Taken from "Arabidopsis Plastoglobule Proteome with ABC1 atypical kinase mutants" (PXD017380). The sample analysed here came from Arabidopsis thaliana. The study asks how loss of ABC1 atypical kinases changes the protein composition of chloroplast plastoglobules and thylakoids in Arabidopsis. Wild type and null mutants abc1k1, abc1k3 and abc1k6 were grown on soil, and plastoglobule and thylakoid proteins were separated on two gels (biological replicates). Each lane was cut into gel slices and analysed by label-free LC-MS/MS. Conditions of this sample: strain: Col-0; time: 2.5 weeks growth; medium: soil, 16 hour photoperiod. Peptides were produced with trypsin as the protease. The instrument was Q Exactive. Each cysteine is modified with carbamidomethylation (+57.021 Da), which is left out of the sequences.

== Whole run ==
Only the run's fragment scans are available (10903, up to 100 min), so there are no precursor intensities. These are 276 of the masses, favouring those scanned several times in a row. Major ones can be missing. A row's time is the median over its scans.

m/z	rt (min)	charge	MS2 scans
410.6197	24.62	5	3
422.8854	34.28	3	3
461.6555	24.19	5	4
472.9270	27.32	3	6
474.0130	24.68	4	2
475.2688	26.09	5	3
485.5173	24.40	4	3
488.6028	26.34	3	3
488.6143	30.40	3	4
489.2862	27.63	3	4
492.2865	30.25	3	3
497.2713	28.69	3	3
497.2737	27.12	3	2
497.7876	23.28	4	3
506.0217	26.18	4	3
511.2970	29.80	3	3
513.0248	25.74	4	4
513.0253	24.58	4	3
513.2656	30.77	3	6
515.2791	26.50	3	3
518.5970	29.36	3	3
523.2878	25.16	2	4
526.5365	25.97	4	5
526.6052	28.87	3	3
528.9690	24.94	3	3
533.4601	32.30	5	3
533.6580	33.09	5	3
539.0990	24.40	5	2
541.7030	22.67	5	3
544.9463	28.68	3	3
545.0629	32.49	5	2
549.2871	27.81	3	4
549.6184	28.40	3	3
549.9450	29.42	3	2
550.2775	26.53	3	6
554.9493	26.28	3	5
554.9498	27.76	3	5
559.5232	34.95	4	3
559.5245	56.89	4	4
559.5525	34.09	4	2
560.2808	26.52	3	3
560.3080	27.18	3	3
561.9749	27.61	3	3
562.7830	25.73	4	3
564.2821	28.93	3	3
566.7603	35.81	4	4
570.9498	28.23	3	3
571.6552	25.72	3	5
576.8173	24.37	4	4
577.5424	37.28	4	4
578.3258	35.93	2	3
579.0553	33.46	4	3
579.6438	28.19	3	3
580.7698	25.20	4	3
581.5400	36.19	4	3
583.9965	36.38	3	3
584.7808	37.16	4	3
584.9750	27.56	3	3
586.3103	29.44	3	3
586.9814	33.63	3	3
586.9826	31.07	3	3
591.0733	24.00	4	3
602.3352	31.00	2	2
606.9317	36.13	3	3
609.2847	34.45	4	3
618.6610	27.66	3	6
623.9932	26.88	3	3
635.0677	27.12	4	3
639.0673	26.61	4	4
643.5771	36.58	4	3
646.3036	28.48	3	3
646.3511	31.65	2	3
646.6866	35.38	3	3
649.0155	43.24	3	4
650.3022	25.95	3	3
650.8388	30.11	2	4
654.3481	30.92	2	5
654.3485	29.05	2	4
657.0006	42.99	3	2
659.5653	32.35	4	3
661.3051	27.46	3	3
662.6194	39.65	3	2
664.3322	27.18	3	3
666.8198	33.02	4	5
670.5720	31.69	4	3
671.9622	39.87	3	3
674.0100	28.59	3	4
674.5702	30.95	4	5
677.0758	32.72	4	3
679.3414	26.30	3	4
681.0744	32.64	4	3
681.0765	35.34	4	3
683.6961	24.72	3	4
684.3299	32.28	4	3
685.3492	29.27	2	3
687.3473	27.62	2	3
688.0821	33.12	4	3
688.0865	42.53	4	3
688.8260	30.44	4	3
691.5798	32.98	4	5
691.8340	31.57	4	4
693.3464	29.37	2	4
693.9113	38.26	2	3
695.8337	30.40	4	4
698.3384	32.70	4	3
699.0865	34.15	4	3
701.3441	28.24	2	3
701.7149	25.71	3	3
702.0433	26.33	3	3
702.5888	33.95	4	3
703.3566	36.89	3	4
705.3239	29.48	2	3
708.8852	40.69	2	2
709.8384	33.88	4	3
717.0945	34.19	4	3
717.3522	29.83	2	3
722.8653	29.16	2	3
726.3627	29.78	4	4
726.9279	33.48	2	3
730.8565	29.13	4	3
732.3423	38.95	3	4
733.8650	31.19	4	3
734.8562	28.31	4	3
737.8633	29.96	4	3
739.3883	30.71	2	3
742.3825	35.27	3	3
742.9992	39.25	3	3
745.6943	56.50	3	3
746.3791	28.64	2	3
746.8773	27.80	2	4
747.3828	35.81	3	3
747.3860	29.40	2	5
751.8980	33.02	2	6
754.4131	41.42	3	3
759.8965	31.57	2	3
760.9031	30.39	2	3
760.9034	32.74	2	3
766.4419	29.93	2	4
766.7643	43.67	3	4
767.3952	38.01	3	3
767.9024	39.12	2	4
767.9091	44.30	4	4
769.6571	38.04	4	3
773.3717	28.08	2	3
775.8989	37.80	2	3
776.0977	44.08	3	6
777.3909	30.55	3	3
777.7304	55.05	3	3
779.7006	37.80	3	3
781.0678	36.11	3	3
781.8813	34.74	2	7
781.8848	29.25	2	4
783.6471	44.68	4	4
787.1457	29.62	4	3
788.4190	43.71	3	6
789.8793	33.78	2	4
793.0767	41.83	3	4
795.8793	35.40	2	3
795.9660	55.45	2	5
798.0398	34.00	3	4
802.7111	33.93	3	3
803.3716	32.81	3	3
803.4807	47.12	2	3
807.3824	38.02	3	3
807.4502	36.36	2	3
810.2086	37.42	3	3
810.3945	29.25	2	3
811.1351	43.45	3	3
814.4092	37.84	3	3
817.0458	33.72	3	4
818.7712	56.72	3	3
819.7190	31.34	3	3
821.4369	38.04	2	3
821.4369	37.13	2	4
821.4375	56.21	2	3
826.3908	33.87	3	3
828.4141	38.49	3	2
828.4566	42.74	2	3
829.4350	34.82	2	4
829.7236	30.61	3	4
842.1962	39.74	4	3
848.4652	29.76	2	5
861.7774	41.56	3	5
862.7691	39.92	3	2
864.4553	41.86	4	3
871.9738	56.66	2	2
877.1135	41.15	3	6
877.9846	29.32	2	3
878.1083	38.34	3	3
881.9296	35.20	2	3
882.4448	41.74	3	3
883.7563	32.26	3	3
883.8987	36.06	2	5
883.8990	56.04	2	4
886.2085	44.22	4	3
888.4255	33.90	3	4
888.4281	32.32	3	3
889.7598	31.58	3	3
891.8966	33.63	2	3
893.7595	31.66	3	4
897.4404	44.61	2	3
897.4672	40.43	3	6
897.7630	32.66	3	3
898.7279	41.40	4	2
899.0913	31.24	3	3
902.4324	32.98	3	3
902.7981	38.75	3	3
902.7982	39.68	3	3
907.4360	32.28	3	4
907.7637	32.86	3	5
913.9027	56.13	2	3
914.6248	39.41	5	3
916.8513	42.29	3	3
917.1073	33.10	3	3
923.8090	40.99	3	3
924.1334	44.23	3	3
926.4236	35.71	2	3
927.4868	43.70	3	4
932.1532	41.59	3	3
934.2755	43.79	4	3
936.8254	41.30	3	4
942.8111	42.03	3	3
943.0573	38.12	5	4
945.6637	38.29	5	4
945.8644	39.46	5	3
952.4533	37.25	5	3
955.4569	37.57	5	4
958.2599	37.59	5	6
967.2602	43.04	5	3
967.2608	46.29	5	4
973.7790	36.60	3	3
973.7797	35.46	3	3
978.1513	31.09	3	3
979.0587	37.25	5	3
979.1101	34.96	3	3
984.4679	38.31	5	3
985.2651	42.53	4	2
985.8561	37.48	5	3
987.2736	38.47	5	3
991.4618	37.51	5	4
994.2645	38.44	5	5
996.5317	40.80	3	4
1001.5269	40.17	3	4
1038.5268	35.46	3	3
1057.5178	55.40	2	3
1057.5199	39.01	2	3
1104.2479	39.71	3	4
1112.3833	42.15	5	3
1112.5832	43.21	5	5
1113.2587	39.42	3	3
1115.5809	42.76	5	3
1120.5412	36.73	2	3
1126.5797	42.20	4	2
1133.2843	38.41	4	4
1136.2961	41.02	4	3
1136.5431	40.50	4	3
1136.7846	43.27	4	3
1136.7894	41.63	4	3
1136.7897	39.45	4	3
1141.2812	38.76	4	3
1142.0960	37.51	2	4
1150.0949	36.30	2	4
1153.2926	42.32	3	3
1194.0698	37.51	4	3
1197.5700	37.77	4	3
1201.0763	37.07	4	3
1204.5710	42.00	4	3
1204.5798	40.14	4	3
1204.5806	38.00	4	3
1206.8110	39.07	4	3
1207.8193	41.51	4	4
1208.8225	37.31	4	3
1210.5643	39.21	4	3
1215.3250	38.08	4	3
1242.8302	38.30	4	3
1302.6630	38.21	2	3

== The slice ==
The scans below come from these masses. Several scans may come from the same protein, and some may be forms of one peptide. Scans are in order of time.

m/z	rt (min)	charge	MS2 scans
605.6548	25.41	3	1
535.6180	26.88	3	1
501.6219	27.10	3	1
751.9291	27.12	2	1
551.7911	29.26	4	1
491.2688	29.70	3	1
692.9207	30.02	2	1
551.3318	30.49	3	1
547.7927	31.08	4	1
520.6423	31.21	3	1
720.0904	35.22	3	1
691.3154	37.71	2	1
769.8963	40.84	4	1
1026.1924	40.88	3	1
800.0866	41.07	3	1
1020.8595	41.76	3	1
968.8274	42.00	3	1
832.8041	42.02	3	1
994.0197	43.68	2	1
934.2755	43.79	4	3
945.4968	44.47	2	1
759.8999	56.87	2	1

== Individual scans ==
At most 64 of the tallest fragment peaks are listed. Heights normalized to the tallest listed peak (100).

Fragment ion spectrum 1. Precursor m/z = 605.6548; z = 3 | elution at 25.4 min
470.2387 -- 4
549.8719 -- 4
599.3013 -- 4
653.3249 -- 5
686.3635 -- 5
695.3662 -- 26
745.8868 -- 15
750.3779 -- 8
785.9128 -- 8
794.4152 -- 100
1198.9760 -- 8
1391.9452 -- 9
Fragment annotation: no ion series assigned
Peptide: not identified

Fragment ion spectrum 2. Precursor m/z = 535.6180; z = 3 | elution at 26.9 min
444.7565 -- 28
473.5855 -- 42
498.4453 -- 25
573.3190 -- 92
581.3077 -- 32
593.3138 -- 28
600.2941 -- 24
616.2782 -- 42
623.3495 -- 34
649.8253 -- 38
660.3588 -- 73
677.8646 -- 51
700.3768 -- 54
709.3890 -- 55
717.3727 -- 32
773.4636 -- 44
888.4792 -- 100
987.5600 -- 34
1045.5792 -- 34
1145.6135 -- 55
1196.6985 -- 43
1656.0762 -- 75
Fragment annotation: {"773.4636": "y7", "888.4792": "y8 +D", "444.7565": "y8++", "987.5600": "y9 +V", "1145.6135": "y11 +TG", "573.3190": "y11++", "717.3727": "b8", "700.3768": "y14-NH3++", "600.2941": "b7-H2O"}
Peptide: MGATVTGVDAVDKNVK, probable, 90%

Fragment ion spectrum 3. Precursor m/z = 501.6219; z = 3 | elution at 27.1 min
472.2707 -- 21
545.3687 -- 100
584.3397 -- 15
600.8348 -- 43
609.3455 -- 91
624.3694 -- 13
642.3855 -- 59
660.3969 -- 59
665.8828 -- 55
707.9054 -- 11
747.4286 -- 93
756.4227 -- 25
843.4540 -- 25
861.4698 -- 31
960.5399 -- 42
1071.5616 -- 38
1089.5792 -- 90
Fragment annotation: {"545.3687": "y5", "660.3969": "y6 +D", "747.4286": "y7 +S", "861.4698": "y8 +N", "960.5399": "y9 +V", "1089.5792": "y10 +E", "609.3455": "y11++ +K", "665.8828": "y12++ +I", "642.3855": "b6", "756.4227": "b7 +N", "843.4540": "b8 +S", "1071.5616": "y10-H2O", "600.8348": "y11-NH3++", "707.9054": "y13-NH3++", "624.3694": "b6-H2O"}
Peptide: ATIKEVNSDSLVVK, confident, 99%

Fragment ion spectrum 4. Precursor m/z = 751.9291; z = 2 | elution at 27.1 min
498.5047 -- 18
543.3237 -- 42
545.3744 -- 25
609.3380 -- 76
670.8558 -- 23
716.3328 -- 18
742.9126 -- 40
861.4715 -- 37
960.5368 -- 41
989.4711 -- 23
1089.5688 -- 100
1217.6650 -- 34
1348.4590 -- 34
Same neutral mass as scan 3, at another charge and at about the same time. The peaks in common include that scan's y5, y8, y9, y10 and y11++.
Fragment annotation: {"545.3744": "y5", "861.4715": "y8 +NSD", "960.5368": "y9 +V", "1089.5688": "y10 +E", "1217.6650": "y11 +K", "609.3380": "y11++", "543.3237": "b5", "742.9126": "precursor-H2O++"}
Peptide: ATIKEVNSDSLVVK, probable, 90%

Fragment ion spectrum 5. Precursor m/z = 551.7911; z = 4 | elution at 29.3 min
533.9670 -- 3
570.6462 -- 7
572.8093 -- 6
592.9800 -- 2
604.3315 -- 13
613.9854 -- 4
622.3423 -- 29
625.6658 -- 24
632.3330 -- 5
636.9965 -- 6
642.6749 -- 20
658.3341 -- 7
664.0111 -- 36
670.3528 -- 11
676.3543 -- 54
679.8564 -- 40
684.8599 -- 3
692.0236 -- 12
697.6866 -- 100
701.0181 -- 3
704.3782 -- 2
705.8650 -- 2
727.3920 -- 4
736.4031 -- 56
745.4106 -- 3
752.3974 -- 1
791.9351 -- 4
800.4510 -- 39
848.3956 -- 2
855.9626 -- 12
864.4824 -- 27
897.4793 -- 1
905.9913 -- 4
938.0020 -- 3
Fragment annotation: {"632.3330": "y5", "745.4106": "y6 +I", "572.8093": "y9++ +NER", "622.3423": "y10++ +V", "679.8564": "y11++ +D", "736.4031": "y12++ +I", "800.4510": "y13++ +K", "533.9670": "y13+++", "864.4824": "y14++ +Q", "938.0020": "y15++ +M[+15.9949]", "625.6658": "y15+++", "664.0111": "y16+++ +D", "697.6866": "y17+++ +T", "727.3920": "y12-H2O++", "791.9351": "y13-NH3++", "855.9626": "y14-NH3++", "905.9913": "y15-CH4SO++"}
Peptide: ITDM[+15.9949]QKIDVNERITNLER, confident, 99%

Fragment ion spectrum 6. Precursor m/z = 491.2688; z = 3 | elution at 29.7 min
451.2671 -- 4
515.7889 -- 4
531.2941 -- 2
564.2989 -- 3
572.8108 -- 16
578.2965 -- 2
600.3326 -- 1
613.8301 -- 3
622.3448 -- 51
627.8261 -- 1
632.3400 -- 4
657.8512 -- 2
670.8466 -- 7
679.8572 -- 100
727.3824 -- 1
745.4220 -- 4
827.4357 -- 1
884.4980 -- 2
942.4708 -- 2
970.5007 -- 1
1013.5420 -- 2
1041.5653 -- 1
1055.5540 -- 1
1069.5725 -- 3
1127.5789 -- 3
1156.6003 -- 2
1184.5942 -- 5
Compared with scan 5, the neutral mass is about 732.35 Da lighter. Recurring here: that scan's y5, y6, y9++, y10++ and y11++.
Fragment annotation: {"531.2941": "y4", "632.3400": "y5 +T", "745.4220": "y6 +I", "451.2671": "y7++ +R", "515.7889": "y8++ +E", "572.8108": "y9++ +N", "622.3448": "y10++ +V", "679.8572": "y11++ +D", "727.3824": "b6", "1055.5540": "b9 +ITN", "884.4980": "y7-NH3", "1013.5420": "y8-NH3", "1127.5789": "y9-NH3", "564.2989": "y9-NH3++", "613.8301": "y10-NH3++"}
Peptide: IDVNERITNLER, confident, 99%

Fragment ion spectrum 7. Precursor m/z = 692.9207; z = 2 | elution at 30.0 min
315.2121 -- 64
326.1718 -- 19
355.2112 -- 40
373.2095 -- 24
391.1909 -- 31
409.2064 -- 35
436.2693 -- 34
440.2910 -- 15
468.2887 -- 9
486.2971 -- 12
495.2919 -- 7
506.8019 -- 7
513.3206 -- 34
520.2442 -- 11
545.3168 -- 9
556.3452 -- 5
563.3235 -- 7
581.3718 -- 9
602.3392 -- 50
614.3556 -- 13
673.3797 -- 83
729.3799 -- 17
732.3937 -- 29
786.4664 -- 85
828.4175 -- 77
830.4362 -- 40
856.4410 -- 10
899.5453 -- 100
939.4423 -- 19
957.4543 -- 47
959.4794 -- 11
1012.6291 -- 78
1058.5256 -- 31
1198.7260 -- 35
Fragment annotation: {"545.3168": "y5", "602.3392": "y6 +G", "673.3797": "y7 +A", "786.4664": "y8 +L", "899.5453": "y9 +L", "1012.6291": "y10 +I", "556.3452": "y11++ +V", "1198.7260": "y12 +S", "373.2095": "b4", "486.2971": "b5 +I", "468.2887": "b5-H2O", "581.3718": "b6-H2O"}
Peptide: SVSVILLAGGQGKR, confident, 99%

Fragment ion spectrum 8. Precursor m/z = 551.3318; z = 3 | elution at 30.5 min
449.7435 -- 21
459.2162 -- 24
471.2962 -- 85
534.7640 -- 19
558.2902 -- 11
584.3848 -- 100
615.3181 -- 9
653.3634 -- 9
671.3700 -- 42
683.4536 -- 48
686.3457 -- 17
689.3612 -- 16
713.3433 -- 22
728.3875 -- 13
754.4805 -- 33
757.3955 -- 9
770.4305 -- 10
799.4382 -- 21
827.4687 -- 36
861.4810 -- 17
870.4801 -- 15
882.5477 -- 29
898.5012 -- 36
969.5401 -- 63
Fragment annotation: {"471.2962": "y5", "584.3848": "y6 +L", "683.4536": "y7 +V", "754.4805": "y8 +A", "882.5477": "y10 +GA", "671.3700": "b7", "770.4305": "b8 +V", "827.4687": "b9 +G", "898.5012": "b10 +A", "969.5401": "b11 +A", "653.3634": "b7-H2O"}
Peptide: VLKDGSAVGAAVLGVPAK, probable, 90%

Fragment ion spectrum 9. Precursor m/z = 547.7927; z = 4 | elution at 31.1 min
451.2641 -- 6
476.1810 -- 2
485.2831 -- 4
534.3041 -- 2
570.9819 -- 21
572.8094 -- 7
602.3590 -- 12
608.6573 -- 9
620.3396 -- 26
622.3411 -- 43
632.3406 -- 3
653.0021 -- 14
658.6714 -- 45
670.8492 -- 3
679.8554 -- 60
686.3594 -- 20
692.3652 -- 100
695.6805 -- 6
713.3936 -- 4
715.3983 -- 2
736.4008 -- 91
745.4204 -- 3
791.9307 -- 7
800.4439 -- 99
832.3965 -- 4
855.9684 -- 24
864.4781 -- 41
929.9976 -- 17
Against scan 5, this peptide measures about 15.99 Da lighter. Recurring here: that scan's y5, y6, y9++, y10++, y11++, y12++, y13++ and y14++. Shifted by that mass, divided by the ion's charge: that scan's y15++ to 929.9976, y15+++ to 620.3396, y16+++ to 658.6714, y17+++ to 692.3652.
Fragment annotation: {"632.3406": "y5", "745.4204": "y6 +I", "451.2641": "y7++ +R", "572.8094": "y9++ +NE", "622.3411": "y10++ +V", "679.8554": "y11++ +D", "736.4008": "y12++ +I", "800.4439": "y13++ +K", "864.4781": "y14++ +Q", "929.9976": "y15++ +M", "620.3396": "y15+++", "658.6714": "y16+++ +D", "692.3652": "y17+++ +T", "670.8492": "y11-H2O++", "791.9307": "y13-NH3++", "855.9684": "y14-NH3++", "476.1810": "internal TDMQ", "485.2831": "internal RITN"}
Peptide: ITDMQKIDVNERITNLER, confident, 99%

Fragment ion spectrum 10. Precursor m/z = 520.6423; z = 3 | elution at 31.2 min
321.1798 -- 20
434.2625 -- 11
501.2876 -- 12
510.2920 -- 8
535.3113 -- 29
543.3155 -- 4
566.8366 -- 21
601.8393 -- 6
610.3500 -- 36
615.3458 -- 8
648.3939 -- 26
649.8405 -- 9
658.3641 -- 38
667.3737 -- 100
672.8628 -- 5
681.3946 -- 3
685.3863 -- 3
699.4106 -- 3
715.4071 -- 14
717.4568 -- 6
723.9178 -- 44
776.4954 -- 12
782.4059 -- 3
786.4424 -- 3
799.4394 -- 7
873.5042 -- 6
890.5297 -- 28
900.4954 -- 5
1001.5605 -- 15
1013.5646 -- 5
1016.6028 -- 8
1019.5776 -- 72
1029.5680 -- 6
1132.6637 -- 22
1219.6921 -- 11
Fragment annotation: {"321.1798": "y3 +SSK", "434.2625": "y4 +L", "535.3113": "y5 +T", "648.3939": "y6 +I", "776.4954": "y7 +K", "890.5297": "y8 +N", "1019.5776": "y9 +E", "510.2920": "y9++", "1132.6637": "y10 +I", "566.8366": "y10++", "1219.6921": "y11 +S", "610.3500": "y11++", "667.3737": "y12++ +N", "723.9178": "y13++ +L", "873.5042": "y8-NH3", "1001.5605": "y9-H2O", "501.2876": "y9-H2O++", "601.8393": "y11-NH3++", "658.3641": "y12-H2O++", "715.4071": "y13-NH3++"}
Peptide: LLNSIENKITLSSK, confident, 99%

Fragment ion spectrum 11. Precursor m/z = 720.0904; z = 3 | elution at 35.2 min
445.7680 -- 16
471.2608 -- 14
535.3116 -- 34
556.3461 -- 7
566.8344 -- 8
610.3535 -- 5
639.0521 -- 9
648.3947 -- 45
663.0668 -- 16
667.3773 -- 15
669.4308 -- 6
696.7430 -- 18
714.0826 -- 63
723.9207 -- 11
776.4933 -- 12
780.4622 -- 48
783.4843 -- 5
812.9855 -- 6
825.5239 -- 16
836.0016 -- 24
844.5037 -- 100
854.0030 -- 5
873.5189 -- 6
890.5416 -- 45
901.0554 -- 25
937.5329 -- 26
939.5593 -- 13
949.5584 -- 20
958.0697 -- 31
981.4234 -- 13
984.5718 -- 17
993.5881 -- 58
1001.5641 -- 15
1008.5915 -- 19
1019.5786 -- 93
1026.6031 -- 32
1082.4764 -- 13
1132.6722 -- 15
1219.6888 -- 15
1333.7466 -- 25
Against scan 10, this peptide measures about 598.34 Da heavier. The peaks in common include scan 10's y8, y9, y10, y10++, y11, y11++, y12++ and y13++.
Fragment annotation: {"535.3116": "y5", "648.3947": "y6 +I", "776.4933": "y7 +K", "890.5416": "y8 +N", "445.7680": "y8++", "1019.5786": "y9 +E", "1132.6722": "y10 +I", "566.8344": "y10++", "1219.6888": "y11 +S", "610.3535": "y11++", "1333.7466": "y12 +N", "667.3773": "y12++", "723.9207": "y13++ +L", "780.4622": "y14++ +L", "844.5037": "y15++ +K", "901.0554": "y16++ +I", "958.0697": "y17++ +N", "639.0521": "y17+++", "993.5881": "y18++ +A", "471.2608": "b5", "825.5239": "b8 +KLL", "939.5593": "b9 +N", "1026.6031": "b10 +S", "873.5189": "y8-NH3", "1001.5641": "y9-H2O", "836.0016": "y15-NH3++", "949.5584": "y17-NH3++", "984.5718": "y18-H2O++", "1008.5915": "b10-H2O", "854.0030": "b16-H2O++", "714.0826": "precursor-H2O+++"}
Peptide: ATANIKLLNSIENKITLSSK, confident, 99%

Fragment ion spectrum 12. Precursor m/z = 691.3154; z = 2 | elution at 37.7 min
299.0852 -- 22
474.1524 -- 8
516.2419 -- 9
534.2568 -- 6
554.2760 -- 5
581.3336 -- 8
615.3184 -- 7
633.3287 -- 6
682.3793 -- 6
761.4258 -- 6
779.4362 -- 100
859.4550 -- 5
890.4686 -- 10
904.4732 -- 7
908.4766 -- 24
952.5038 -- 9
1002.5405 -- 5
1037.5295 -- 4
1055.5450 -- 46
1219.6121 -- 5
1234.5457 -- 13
Fragment annotation: {"779.4362": "y7", "908.4766": "y8 +E", "1037.5295": "y9 +E", "474.1524": "b4", "633.3287": "y6-H2O", "761.4258": "y7-H2O", "890.4686": "y8-H2O"}
Peptide: NDDEEKM[+15.9949]KSAAK, unlikely, 35%

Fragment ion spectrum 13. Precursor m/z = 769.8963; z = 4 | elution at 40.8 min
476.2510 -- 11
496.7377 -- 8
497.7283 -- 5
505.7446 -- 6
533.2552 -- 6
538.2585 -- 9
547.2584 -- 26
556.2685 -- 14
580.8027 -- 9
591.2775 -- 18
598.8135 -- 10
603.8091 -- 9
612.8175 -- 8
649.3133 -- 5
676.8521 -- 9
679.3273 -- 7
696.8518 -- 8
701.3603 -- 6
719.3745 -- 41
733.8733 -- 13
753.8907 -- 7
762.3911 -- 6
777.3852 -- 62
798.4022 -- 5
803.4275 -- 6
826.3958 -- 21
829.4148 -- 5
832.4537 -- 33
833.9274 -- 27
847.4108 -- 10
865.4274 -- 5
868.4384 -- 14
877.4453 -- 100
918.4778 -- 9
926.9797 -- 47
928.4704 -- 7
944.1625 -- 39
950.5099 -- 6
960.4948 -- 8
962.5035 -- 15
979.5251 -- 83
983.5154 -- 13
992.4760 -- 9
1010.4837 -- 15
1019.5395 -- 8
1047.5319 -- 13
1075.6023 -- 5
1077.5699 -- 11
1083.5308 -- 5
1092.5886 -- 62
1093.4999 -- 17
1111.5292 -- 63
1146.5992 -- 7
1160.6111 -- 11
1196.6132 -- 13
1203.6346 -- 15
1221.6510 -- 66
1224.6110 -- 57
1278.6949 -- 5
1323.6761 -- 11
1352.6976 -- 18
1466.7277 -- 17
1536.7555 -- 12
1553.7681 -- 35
Fragment annotation: {"476.2510": "y4", "591.2775": "y5 +D", "719.3745": "y6 +K", "832.4537": "y7 +I", "979.5251": "y8 +F", "1221.6510": "y10 +EI", "1352.6976": "y11 +M", "676.8521": "y11++", "1466.7277": "y12 +N", "733.8733": "y12++", "1553.7681": "y13 +S", "777.3852": "y13++", "833.9274": "y14++ +L", "877.4453": "y15++ +S", "926.9797": "y16++ +V", "983.5154": "y17++ +L", "1077.5699": "y19++ +ST", "944.1625": "y24+++", "679.3273": "b5", "826.3958": "b6 +F", "1010.4837": "b8 +PS", "505.7446": "b8++", "1111.5292": "b9 +T", "556.2685": "b9++", "1224.6110": "b10 +L", "612.8175": "b10++", "1323.6761": "b11 +V", "762.3911": "b13++ +SL", "928.4704": "b16++ +SNM", "701.3603": "y6-H2O", "962.5035": "y8-NH3", "1203.6346": "y10-H2O", "1536.7555": "y13-NH3", "868.4384": "y15-H2O++", "918.4778": "y16-NH3++", "992.4760": "b8-H2O", "496.7377": "b8-H2O++", "1047.5319": "b9-CH4SO", "547.2584": "b9-H2O++", "1160.6111": "b10-CH4SO", "603.8091": "b10-H2O++", "696.8518": "b12-H2O++", "753.8907": "b13-NH3++", "798.4022": "a6", "1083.5308": "a9", "1196.6132": "a10"}
Peptide: VM[+15.9949]FERFPSTLVSLSNMEIFIKDNNTK, confident, 99%

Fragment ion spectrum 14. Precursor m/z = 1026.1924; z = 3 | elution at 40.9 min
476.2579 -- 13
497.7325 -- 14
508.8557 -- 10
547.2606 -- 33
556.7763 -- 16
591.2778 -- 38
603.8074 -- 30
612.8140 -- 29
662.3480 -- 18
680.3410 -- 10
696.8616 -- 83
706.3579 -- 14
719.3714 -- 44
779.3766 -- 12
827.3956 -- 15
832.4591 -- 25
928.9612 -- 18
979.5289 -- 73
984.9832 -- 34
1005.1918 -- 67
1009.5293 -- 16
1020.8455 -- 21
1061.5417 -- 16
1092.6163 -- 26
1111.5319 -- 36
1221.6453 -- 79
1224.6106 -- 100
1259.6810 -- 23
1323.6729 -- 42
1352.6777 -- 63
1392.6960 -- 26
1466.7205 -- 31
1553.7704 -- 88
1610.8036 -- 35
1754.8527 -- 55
Same neutral mass as scan 13, in a different charge state and at about the same time. Shared peaks include scan 13's y5, y6, y7, y8, y10, y11, y12 and y13.
Fragment annotation: {"591.2778": "y5", "719.3714": "y6 +K", "832.4591": "y7 +I", "979.5289": "y8 +F", "1092.6163": "y9 +I", "1221.6453": "y10 +E", "1352.6777": "y11 +M", "1466.7205": "y12 +N", "1553.7704": "y13 +S", "1111.5319": "b9", "1224.6106": "b10 +L", "612.8140": "b10++", "1323.6729": "b11 +V", "662.3480": "b11++", "1610.8036": "b14 +SLS", "547.2606": "b9-H2O++", "603.8074": "b10-H2O++", "1259.6810": "b11-CH4SO", "1392.6960": "b12-H2O", "696.8616": "b12-H2O++"}
Peptide: VM[+15.9949]FERFPSTLVSLSNMEIFIKDNNTK, probable, 90%

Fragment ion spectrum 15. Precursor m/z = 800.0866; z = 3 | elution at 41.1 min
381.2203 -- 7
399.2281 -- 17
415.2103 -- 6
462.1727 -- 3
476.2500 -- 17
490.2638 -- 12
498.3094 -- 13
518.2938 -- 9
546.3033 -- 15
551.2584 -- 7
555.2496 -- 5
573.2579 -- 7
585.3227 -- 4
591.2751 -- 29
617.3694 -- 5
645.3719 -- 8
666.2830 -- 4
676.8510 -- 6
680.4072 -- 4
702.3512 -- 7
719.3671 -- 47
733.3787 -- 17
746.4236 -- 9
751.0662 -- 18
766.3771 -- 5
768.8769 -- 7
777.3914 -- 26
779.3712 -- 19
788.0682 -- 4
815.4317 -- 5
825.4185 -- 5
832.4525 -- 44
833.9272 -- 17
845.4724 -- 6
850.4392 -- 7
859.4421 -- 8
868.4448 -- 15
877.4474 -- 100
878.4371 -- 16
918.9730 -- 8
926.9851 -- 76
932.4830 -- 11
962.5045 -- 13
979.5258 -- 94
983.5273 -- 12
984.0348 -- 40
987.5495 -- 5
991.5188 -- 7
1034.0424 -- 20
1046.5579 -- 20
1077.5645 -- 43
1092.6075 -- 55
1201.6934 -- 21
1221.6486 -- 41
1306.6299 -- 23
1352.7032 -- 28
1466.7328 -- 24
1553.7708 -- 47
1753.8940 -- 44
Against scan 14, the neutral mass is about 678.32 Da lighter. Recurring here: scan 14's y6, y7, y8, y9, y10, y11, y12 and y13.
Fragment annotation: {"476.2500": "y4", "591.2751": "y5 +D", "719.3671": "y6 +K", "832.4525": "y7 +I", "979.5258": "y8 +F", "490.2638": "y8++", "1092.6075": "y9 +I", "1221.6486": "y10 +E", "1352.7032": "y11 +M", "676.8510": "y11++", "1466.7328": "y12 +N", "1553.7708": "y13 +S", "777.3914": "y13++", "833.9272": "y14++ +L", "1753.8940": "y15 +S", "877.4474": "y15++", "926.9851": "y16++ +V", "983.5273": "y17++ +L", "1034.0424": "y18++ +T", "1077.5645": "y19++ +S", "751.0662": "y20+++ +P", "645.3719": "b6", "845.4724": "b8 +SL", "1046.5579": "b10 +SN", "1306.6299": "b12 +ME", "573.2579": "y5-H2O", "702.3512": "y6-NH3", "815.4317": "y7-NH3", "962.5045": "y8-NH3", "768.8769": "y13-NH3++", "825.4185": "y14-NH3++", "868.4448": "y15-H2O++", "617.3694": "a6", "399.2281": "internal PSTL", "585.3227": "internal PSTLVS"}
Peptide: FPSTLVSLSNMEIFIKDNNTK, confident, 99%

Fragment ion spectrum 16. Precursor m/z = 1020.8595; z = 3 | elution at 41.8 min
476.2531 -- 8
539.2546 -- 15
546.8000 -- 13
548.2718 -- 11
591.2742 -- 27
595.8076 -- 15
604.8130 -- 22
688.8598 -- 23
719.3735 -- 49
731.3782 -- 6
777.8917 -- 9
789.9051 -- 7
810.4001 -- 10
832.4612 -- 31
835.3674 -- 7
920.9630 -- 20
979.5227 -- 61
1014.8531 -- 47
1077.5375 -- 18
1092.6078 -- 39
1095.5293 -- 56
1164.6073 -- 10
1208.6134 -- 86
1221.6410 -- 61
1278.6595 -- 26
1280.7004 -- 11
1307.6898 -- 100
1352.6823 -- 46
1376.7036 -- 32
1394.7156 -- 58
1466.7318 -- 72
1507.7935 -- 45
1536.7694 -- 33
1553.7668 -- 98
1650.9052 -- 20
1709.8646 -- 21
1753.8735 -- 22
Compared with scan 14, this peptide measures about 16.00 Da lighter. The peaks in common include that scan's y6, y7, y8, y9, y10, y11, y12 and y13. Moved by the same mass, divided by the ion's charge: scan 14's b9 to 1095.5293, b10 to 1208.6134, b10++ to 604.8130, b11 to 1307.6898.
Fragment annotation: {"476.2531": "y4", "591.2742": "y5 +D", "719.3735": "y6 +K", "832.4612": "y7 +I", "979.5227": "y8 +F", "1092.6078": "y9 +I", "546.8000": "y9++", "1221.6410": "y10 +E", "1352.6823": "y11 +M", "1466.7318": "y12 +N", "1553.7668": "y13 +S", "1753.8735": "y15 +SL", "810.4001": "b6", "1095.5293": "b9 +PST", "548.2718": "b9++", "1208.6134": "b10 +L", "604.8130": "b10++", "1307.6898": "b11 +V", "1394.7156": "b12 +S", "1507.7935": "b13 +L", "1077.5375": "b9-H2O", "539.2546": "b9-H2O++", "595.8076": "b10-H2O++", "1376.7036": "b12-H2O", "688.8598": "b12-H2O++", "1014.8531": "precursor-H2O+++"}
Peptide: VMFERFPSTLVSLSNMEIFIKDNNTK, confident, 99%

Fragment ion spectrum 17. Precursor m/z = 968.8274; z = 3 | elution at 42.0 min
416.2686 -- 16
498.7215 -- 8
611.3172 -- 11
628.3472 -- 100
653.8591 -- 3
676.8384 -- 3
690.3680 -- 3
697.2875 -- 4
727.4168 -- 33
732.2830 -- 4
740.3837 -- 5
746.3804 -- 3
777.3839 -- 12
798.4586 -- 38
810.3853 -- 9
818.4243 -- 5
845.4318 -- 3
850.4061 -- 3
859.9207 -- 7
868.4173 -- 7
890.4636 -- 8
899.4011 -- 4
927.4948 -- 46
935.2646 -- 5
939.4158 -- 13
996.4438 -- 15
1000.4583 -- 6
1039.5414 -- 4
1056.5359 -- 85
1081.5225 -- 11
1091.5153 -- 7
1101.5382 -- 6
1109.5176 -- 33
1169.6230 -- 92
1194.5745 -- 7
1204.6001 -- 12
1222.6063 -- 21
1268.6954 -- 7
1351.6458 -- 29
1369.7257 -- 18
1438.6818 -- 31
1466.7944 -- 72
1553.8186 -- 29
Fragment annotation: {"416.2686": "y3 +QLR", "628.3472": "y5 +PD", "727.4168": "y6 +V", "798.4586": "y7 +A", "927.4948": "y8 +E", "1056.5359": "y9 +E", "1169.6230": "y10 +I", "1268.6954": "y11 +V", "1369.7257": "y12 +T", "1466.7944": "y13 +P", "1553.8186": "y14 +S", "697.2875": "b5", "810.3853": "b6 +L", "939.4158": "b7 +E", "996.4438": "b8 +G", "498.7215": "b8++", "1109.5176": "b9 +L", "1222.6063": "b10 +L", "1351.6458": "b11 +E", "1438.6818": "b12 +S", "868.4173": "b15++ +PTV", "611.3172": "y5-NH3", "1039.5414": "y19-NH3++", "1091.5153": "b9-H2O", "1204.6001": "b10-H2O", "859.9207": "b15-NH3++", "1081.5225": "a9"}
Peptide: M[+15.9949]KEEYLEGLLESPTVIEEAVPDQLR, confident, 99%

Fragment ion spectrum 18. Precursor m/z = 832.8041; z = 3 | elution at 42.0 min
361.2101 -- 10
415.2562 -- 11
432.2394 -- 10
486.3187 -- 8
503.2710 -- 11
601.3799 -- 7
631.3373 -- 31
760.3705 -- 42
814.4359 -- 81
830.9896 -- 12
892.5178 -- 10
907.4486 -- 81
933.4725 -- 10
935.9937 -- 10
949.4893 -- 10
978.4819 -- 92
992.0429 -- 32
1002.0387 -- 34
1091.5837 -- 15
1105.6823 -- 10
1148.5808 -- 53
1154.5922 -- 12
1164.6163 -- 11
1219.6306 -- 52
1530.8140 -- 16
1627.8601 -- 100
Fragment annotation: {"432.2394": "y3 +AWR", "503.2710": "y4 +A", "631.3373": "y5 +Q", "760.3705": "y6 +E", "907.4486": "y7 +F", "978.4819": "y8 +A", "1091.5837": "y9 +L", "1148.5808": "y10 +G", "1219.6306": "y11 +A", "1530.8140": "y14 +PTL", "1627.8601": "y15 +P", "814.4359": "y15++", "992.0429": "y18++ +LNK"}
Peptide: GFPLVLNKPPTLAGLAFEQAAWR, confident, 99%

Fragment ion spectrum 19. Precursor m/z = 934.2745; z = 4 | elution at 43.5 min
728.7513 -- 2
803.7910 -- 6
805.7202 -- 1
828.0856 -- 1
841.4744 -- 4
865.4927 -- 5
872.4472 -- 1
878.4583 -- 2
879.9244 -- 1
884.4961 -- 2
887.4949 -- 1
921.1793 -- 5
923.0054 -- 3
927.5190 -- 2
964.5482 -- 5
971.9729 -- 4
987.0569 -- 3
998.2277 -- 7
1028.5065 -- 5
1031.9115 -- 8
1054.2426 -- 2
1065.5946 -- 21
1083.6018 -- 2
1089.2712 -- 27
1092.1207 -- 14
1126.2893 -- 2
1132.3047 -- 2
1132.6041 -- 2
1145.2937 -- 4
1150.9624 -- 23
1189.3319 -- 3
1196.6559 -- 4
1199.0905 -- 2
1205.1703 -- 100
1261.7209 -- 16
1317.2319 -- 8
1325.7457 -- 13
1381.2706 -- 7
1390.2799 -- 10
Fragment annotation: {"865.4927": "y16++", "923.0054": "y17++ +D", "987.0569": "y18++ +K", "1092.1207": "y20++ +PI", "1205.1703": "y22++ +PE", "803.7910": "y22+++", "1261.7209": "y23++ +L", "841.4744": "y23+++", "964.5482": "y26+++ +LQQ", "998.2277": "y27+++ +T", "1031.9115": "y28+++ +T", "1065.5946": "y29+++ +T", "1089.2712": "y30+++ +A", "1150.9624": "y32+++ +GQ", "1325.7457": "b13", "1083.6018": "y20-NH3++", "1196.6559": "y22-NH3++", "1317.2319": "y24-NH3++", "1381.2706": "y25-NH3++"}
Peptide: GLLGQATTTLQQLPEPIKDTLANGLRIPLGGTYQR, probable, 90%

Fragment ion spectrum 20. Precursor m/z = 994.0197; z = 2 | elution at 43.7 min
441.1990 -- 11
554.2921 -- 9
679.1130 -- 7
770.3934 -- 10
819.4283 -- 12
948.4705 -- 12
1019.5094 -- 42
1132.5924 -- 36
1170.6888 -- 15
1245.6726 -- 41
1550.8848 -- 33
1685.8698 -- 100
Fragment annotation: {"819.4283": "y7", "948.4705": "y8 +E", "1019.5094": "y9 +A", "1132.5924": "y10 +L", "1245.6726": "y11 +L", "1685.8698": "y15", "1550.8848": "b14", "441.1990": "internal PDDL"}
Peptide: VTTPDDLLLAERILSEDS, probable, 90%

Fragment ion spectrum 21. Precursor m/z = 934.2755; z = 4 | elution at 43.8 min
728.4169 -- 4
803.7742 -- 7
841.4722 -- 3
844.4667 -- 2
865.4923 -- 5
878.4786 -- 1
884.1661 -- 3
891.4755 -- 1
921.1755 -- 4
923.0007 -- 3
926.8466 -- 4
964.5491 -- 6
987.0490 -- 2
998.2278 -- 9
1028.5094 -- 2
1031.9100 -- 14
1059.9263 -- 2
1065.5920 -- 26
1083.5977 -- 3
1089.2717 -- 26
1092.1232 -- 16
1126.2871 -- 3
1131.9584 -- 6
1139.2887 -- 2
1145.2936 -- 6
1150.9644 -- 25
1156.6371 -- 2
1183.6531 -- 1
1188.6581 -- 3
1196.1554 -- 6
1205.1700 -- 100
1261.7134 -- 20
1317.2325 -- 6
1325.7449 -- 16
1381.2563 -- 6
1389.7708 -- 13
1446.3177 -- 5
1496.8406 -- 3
The same precursor as scan 19 and at about the same time. Recurring here: scan 19's y23++, y23+++, y26+++, y27+++, y28+++, y29+++, y30+++ and y32+++.
Fragment annotation: {"891.4755": "y8", "865.4923": "y16++", "923.0007": "y17++ +D", "987.0490": "y18++ +K", "1092.1232": "y20++ +PI", "728.4169": "y20+++", "1156.6371": "y21++ +E", "1205.1700": "y22++ +P", "1261.7134": "y23++ +L", "841.4722": "y23+++", "884.1661": "y24+++ +Q", "1389.7708": "y25++ +Q", "926.8466": "y25+++", "1446.3177": "y26++ +L", "964.5491": "y26+++", "1496.8406": "y27++ +T", "998.2278": "y27+++", "1031.9100": "y28+++ +T", "1065.5920": "y29+++ +T", "1089.2717": "y30+++ +A", "1131.9584": "y31+++ +Q", "1150.9644": "y32+++ +G", "1188.6581": "y33+++ +L", "1325.7449": "b13", "1196.1554": "y22-H2O++", "1317.2325": "y24-NH3++", "1381.2563": "y25-NH3++"}
Peptide: GLLGQATTTLQQLPEPIKDTLANGLRIPLGGTYQR, confident, 99%

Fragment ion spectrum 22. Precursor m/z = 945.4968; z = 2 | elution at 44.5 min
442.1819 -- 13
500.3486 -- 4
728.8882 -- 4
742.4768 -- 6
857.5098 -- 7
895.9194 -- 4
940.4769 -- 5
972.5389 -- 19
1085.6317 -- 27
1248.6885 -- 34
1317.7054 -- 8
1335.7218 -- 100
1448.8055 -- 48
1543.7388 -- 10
Fragment annotation: {"857.5098": "y7", "972.5389": "y8 +D", "1085.6317": "y9 +L", "1248.6885": "y10 +Y", "1335.7218": "y11 +S", "1448.8055": "y12 +I", "442.1819": "b3 +FFM[+15.9949]", "1317.7054": "y11-H2O"}
Peptide: FFM[+15.9949]ISYLDDEILIVR, confident, 99%

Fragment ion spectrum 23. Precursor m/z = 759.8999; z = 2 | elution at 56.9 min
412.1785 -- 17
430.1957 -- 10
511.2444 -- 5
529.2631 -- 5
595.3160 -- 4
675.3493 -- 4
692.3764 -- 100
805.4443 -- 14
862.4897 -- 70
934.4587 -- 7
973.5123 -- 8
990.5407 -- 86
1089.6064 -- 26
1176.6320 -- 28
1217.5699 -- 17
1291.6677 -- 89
Fragment annotation: {"595.3160": "y5", "692.3764": "y6 +P", "805.4443": "y7 +I", "862.4897": "y8 +G", "990.5407": "y9 +Q", "1089.6064": "y10 +V", "1176.6320": "y11 +S", "1291.6677": "y12 +D", "430.1957": "b4", "529.2631": "b5 +V", "675.3493": "y6-NH3", "973.5123": "y9-NH3", "412.1785": "b4-H2O", "511.2444": "b5-H2O"}
Peptide: VQDSVQGIPSVYAR, confident, 99%

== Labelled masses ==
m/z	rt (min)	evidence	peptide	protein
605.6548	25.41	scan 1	not assigned	-
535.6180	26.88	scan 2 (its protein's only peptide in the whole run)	MGATVTGVDAVDKNVK	COQ3 (rests on one peptide)
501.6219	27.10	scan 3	ATIKEVNSDSLVVK	ISPD
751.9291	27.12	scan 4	ATIKEVNSDSLVVK	ISPD
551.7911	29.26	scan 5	ITDM[+15.9949]QKIDVNERITNLER	PAP9
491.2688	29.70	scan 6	IDVNERITNLER	PAP9
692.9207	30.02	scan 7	SVSVILLAGGQGKR	ISPD
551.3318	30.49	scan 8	VLKDGSAVGAAVLGVPAK	ISPD
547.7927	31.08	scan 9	ITDMQKIDVNERITNLER	PAP9
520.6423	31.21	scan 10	LLNSIENKITLSSK	PAP9
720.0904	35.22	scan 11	ATANIKLLNSIENKITLSSK	PAP9
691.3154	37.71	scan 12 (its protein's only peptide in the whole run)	NDDEEKM[+15.9949]KSAAK (only a guess)	A_TM021B04.9 protein (O04648), if the peptide is right (rests on one peptide)
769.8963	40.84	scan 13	VM[+15.9949]FERFPSTLVSLSNMEIFIKDNNTK	PAP9
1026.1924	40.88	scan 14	VM[+15.9949]FERFPSTLVSLSNMEIFIKDNNTK	PAP9
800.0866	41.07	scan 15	FPSTLVSLSNMEIFIKDNNTK	PAP9
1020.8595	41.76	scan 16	VMFERFPSTLVSLSNMEIFIKDNNTK	PAP9
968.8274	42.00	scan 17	M[+15.9949]KEEYLEGLLESPTVIEEAVPDQLR	PAP9
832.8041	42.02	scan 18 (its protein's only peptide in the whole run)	GFPLVLNKPPTLAGLAFEQAAWR	MIND1 (rests on one peptide)
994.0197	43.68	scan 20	VTTPDDLLLAERILSEDS	ISPD
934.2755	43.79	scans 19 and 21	GLLGQATTTLQQLPEPIKDTLANGLRIPLGGTYQR	PAP9
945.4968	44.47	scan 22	FFM[+15.9949]ISYLDDEILIVR	PAP9
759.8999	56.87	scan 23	VQDSVQGIPSVYAR	PAP9

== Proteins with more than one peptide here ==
- Scans 3, 4, 7, 8 and 20: 4 peptides of 2-C-methyl-D-erythritol 4-phosphate cytidylyltransferase, chloroplastic (ISPD, P69834). These scans cover residues 78-91, 193-224 and 285-302 of its 302 residues.
- Scans 5, 6, 9, 10, 11, 13, 14, 15, 16, 17, 19, 21, 22 and 23: 10 peptides of Probable plastid-lipid-associated protein 9, chloroplastic (PAP9, Q9M2P7). These scans cover residues 56-69, 98-115, 149-194 and 203-277 of its 308 residues.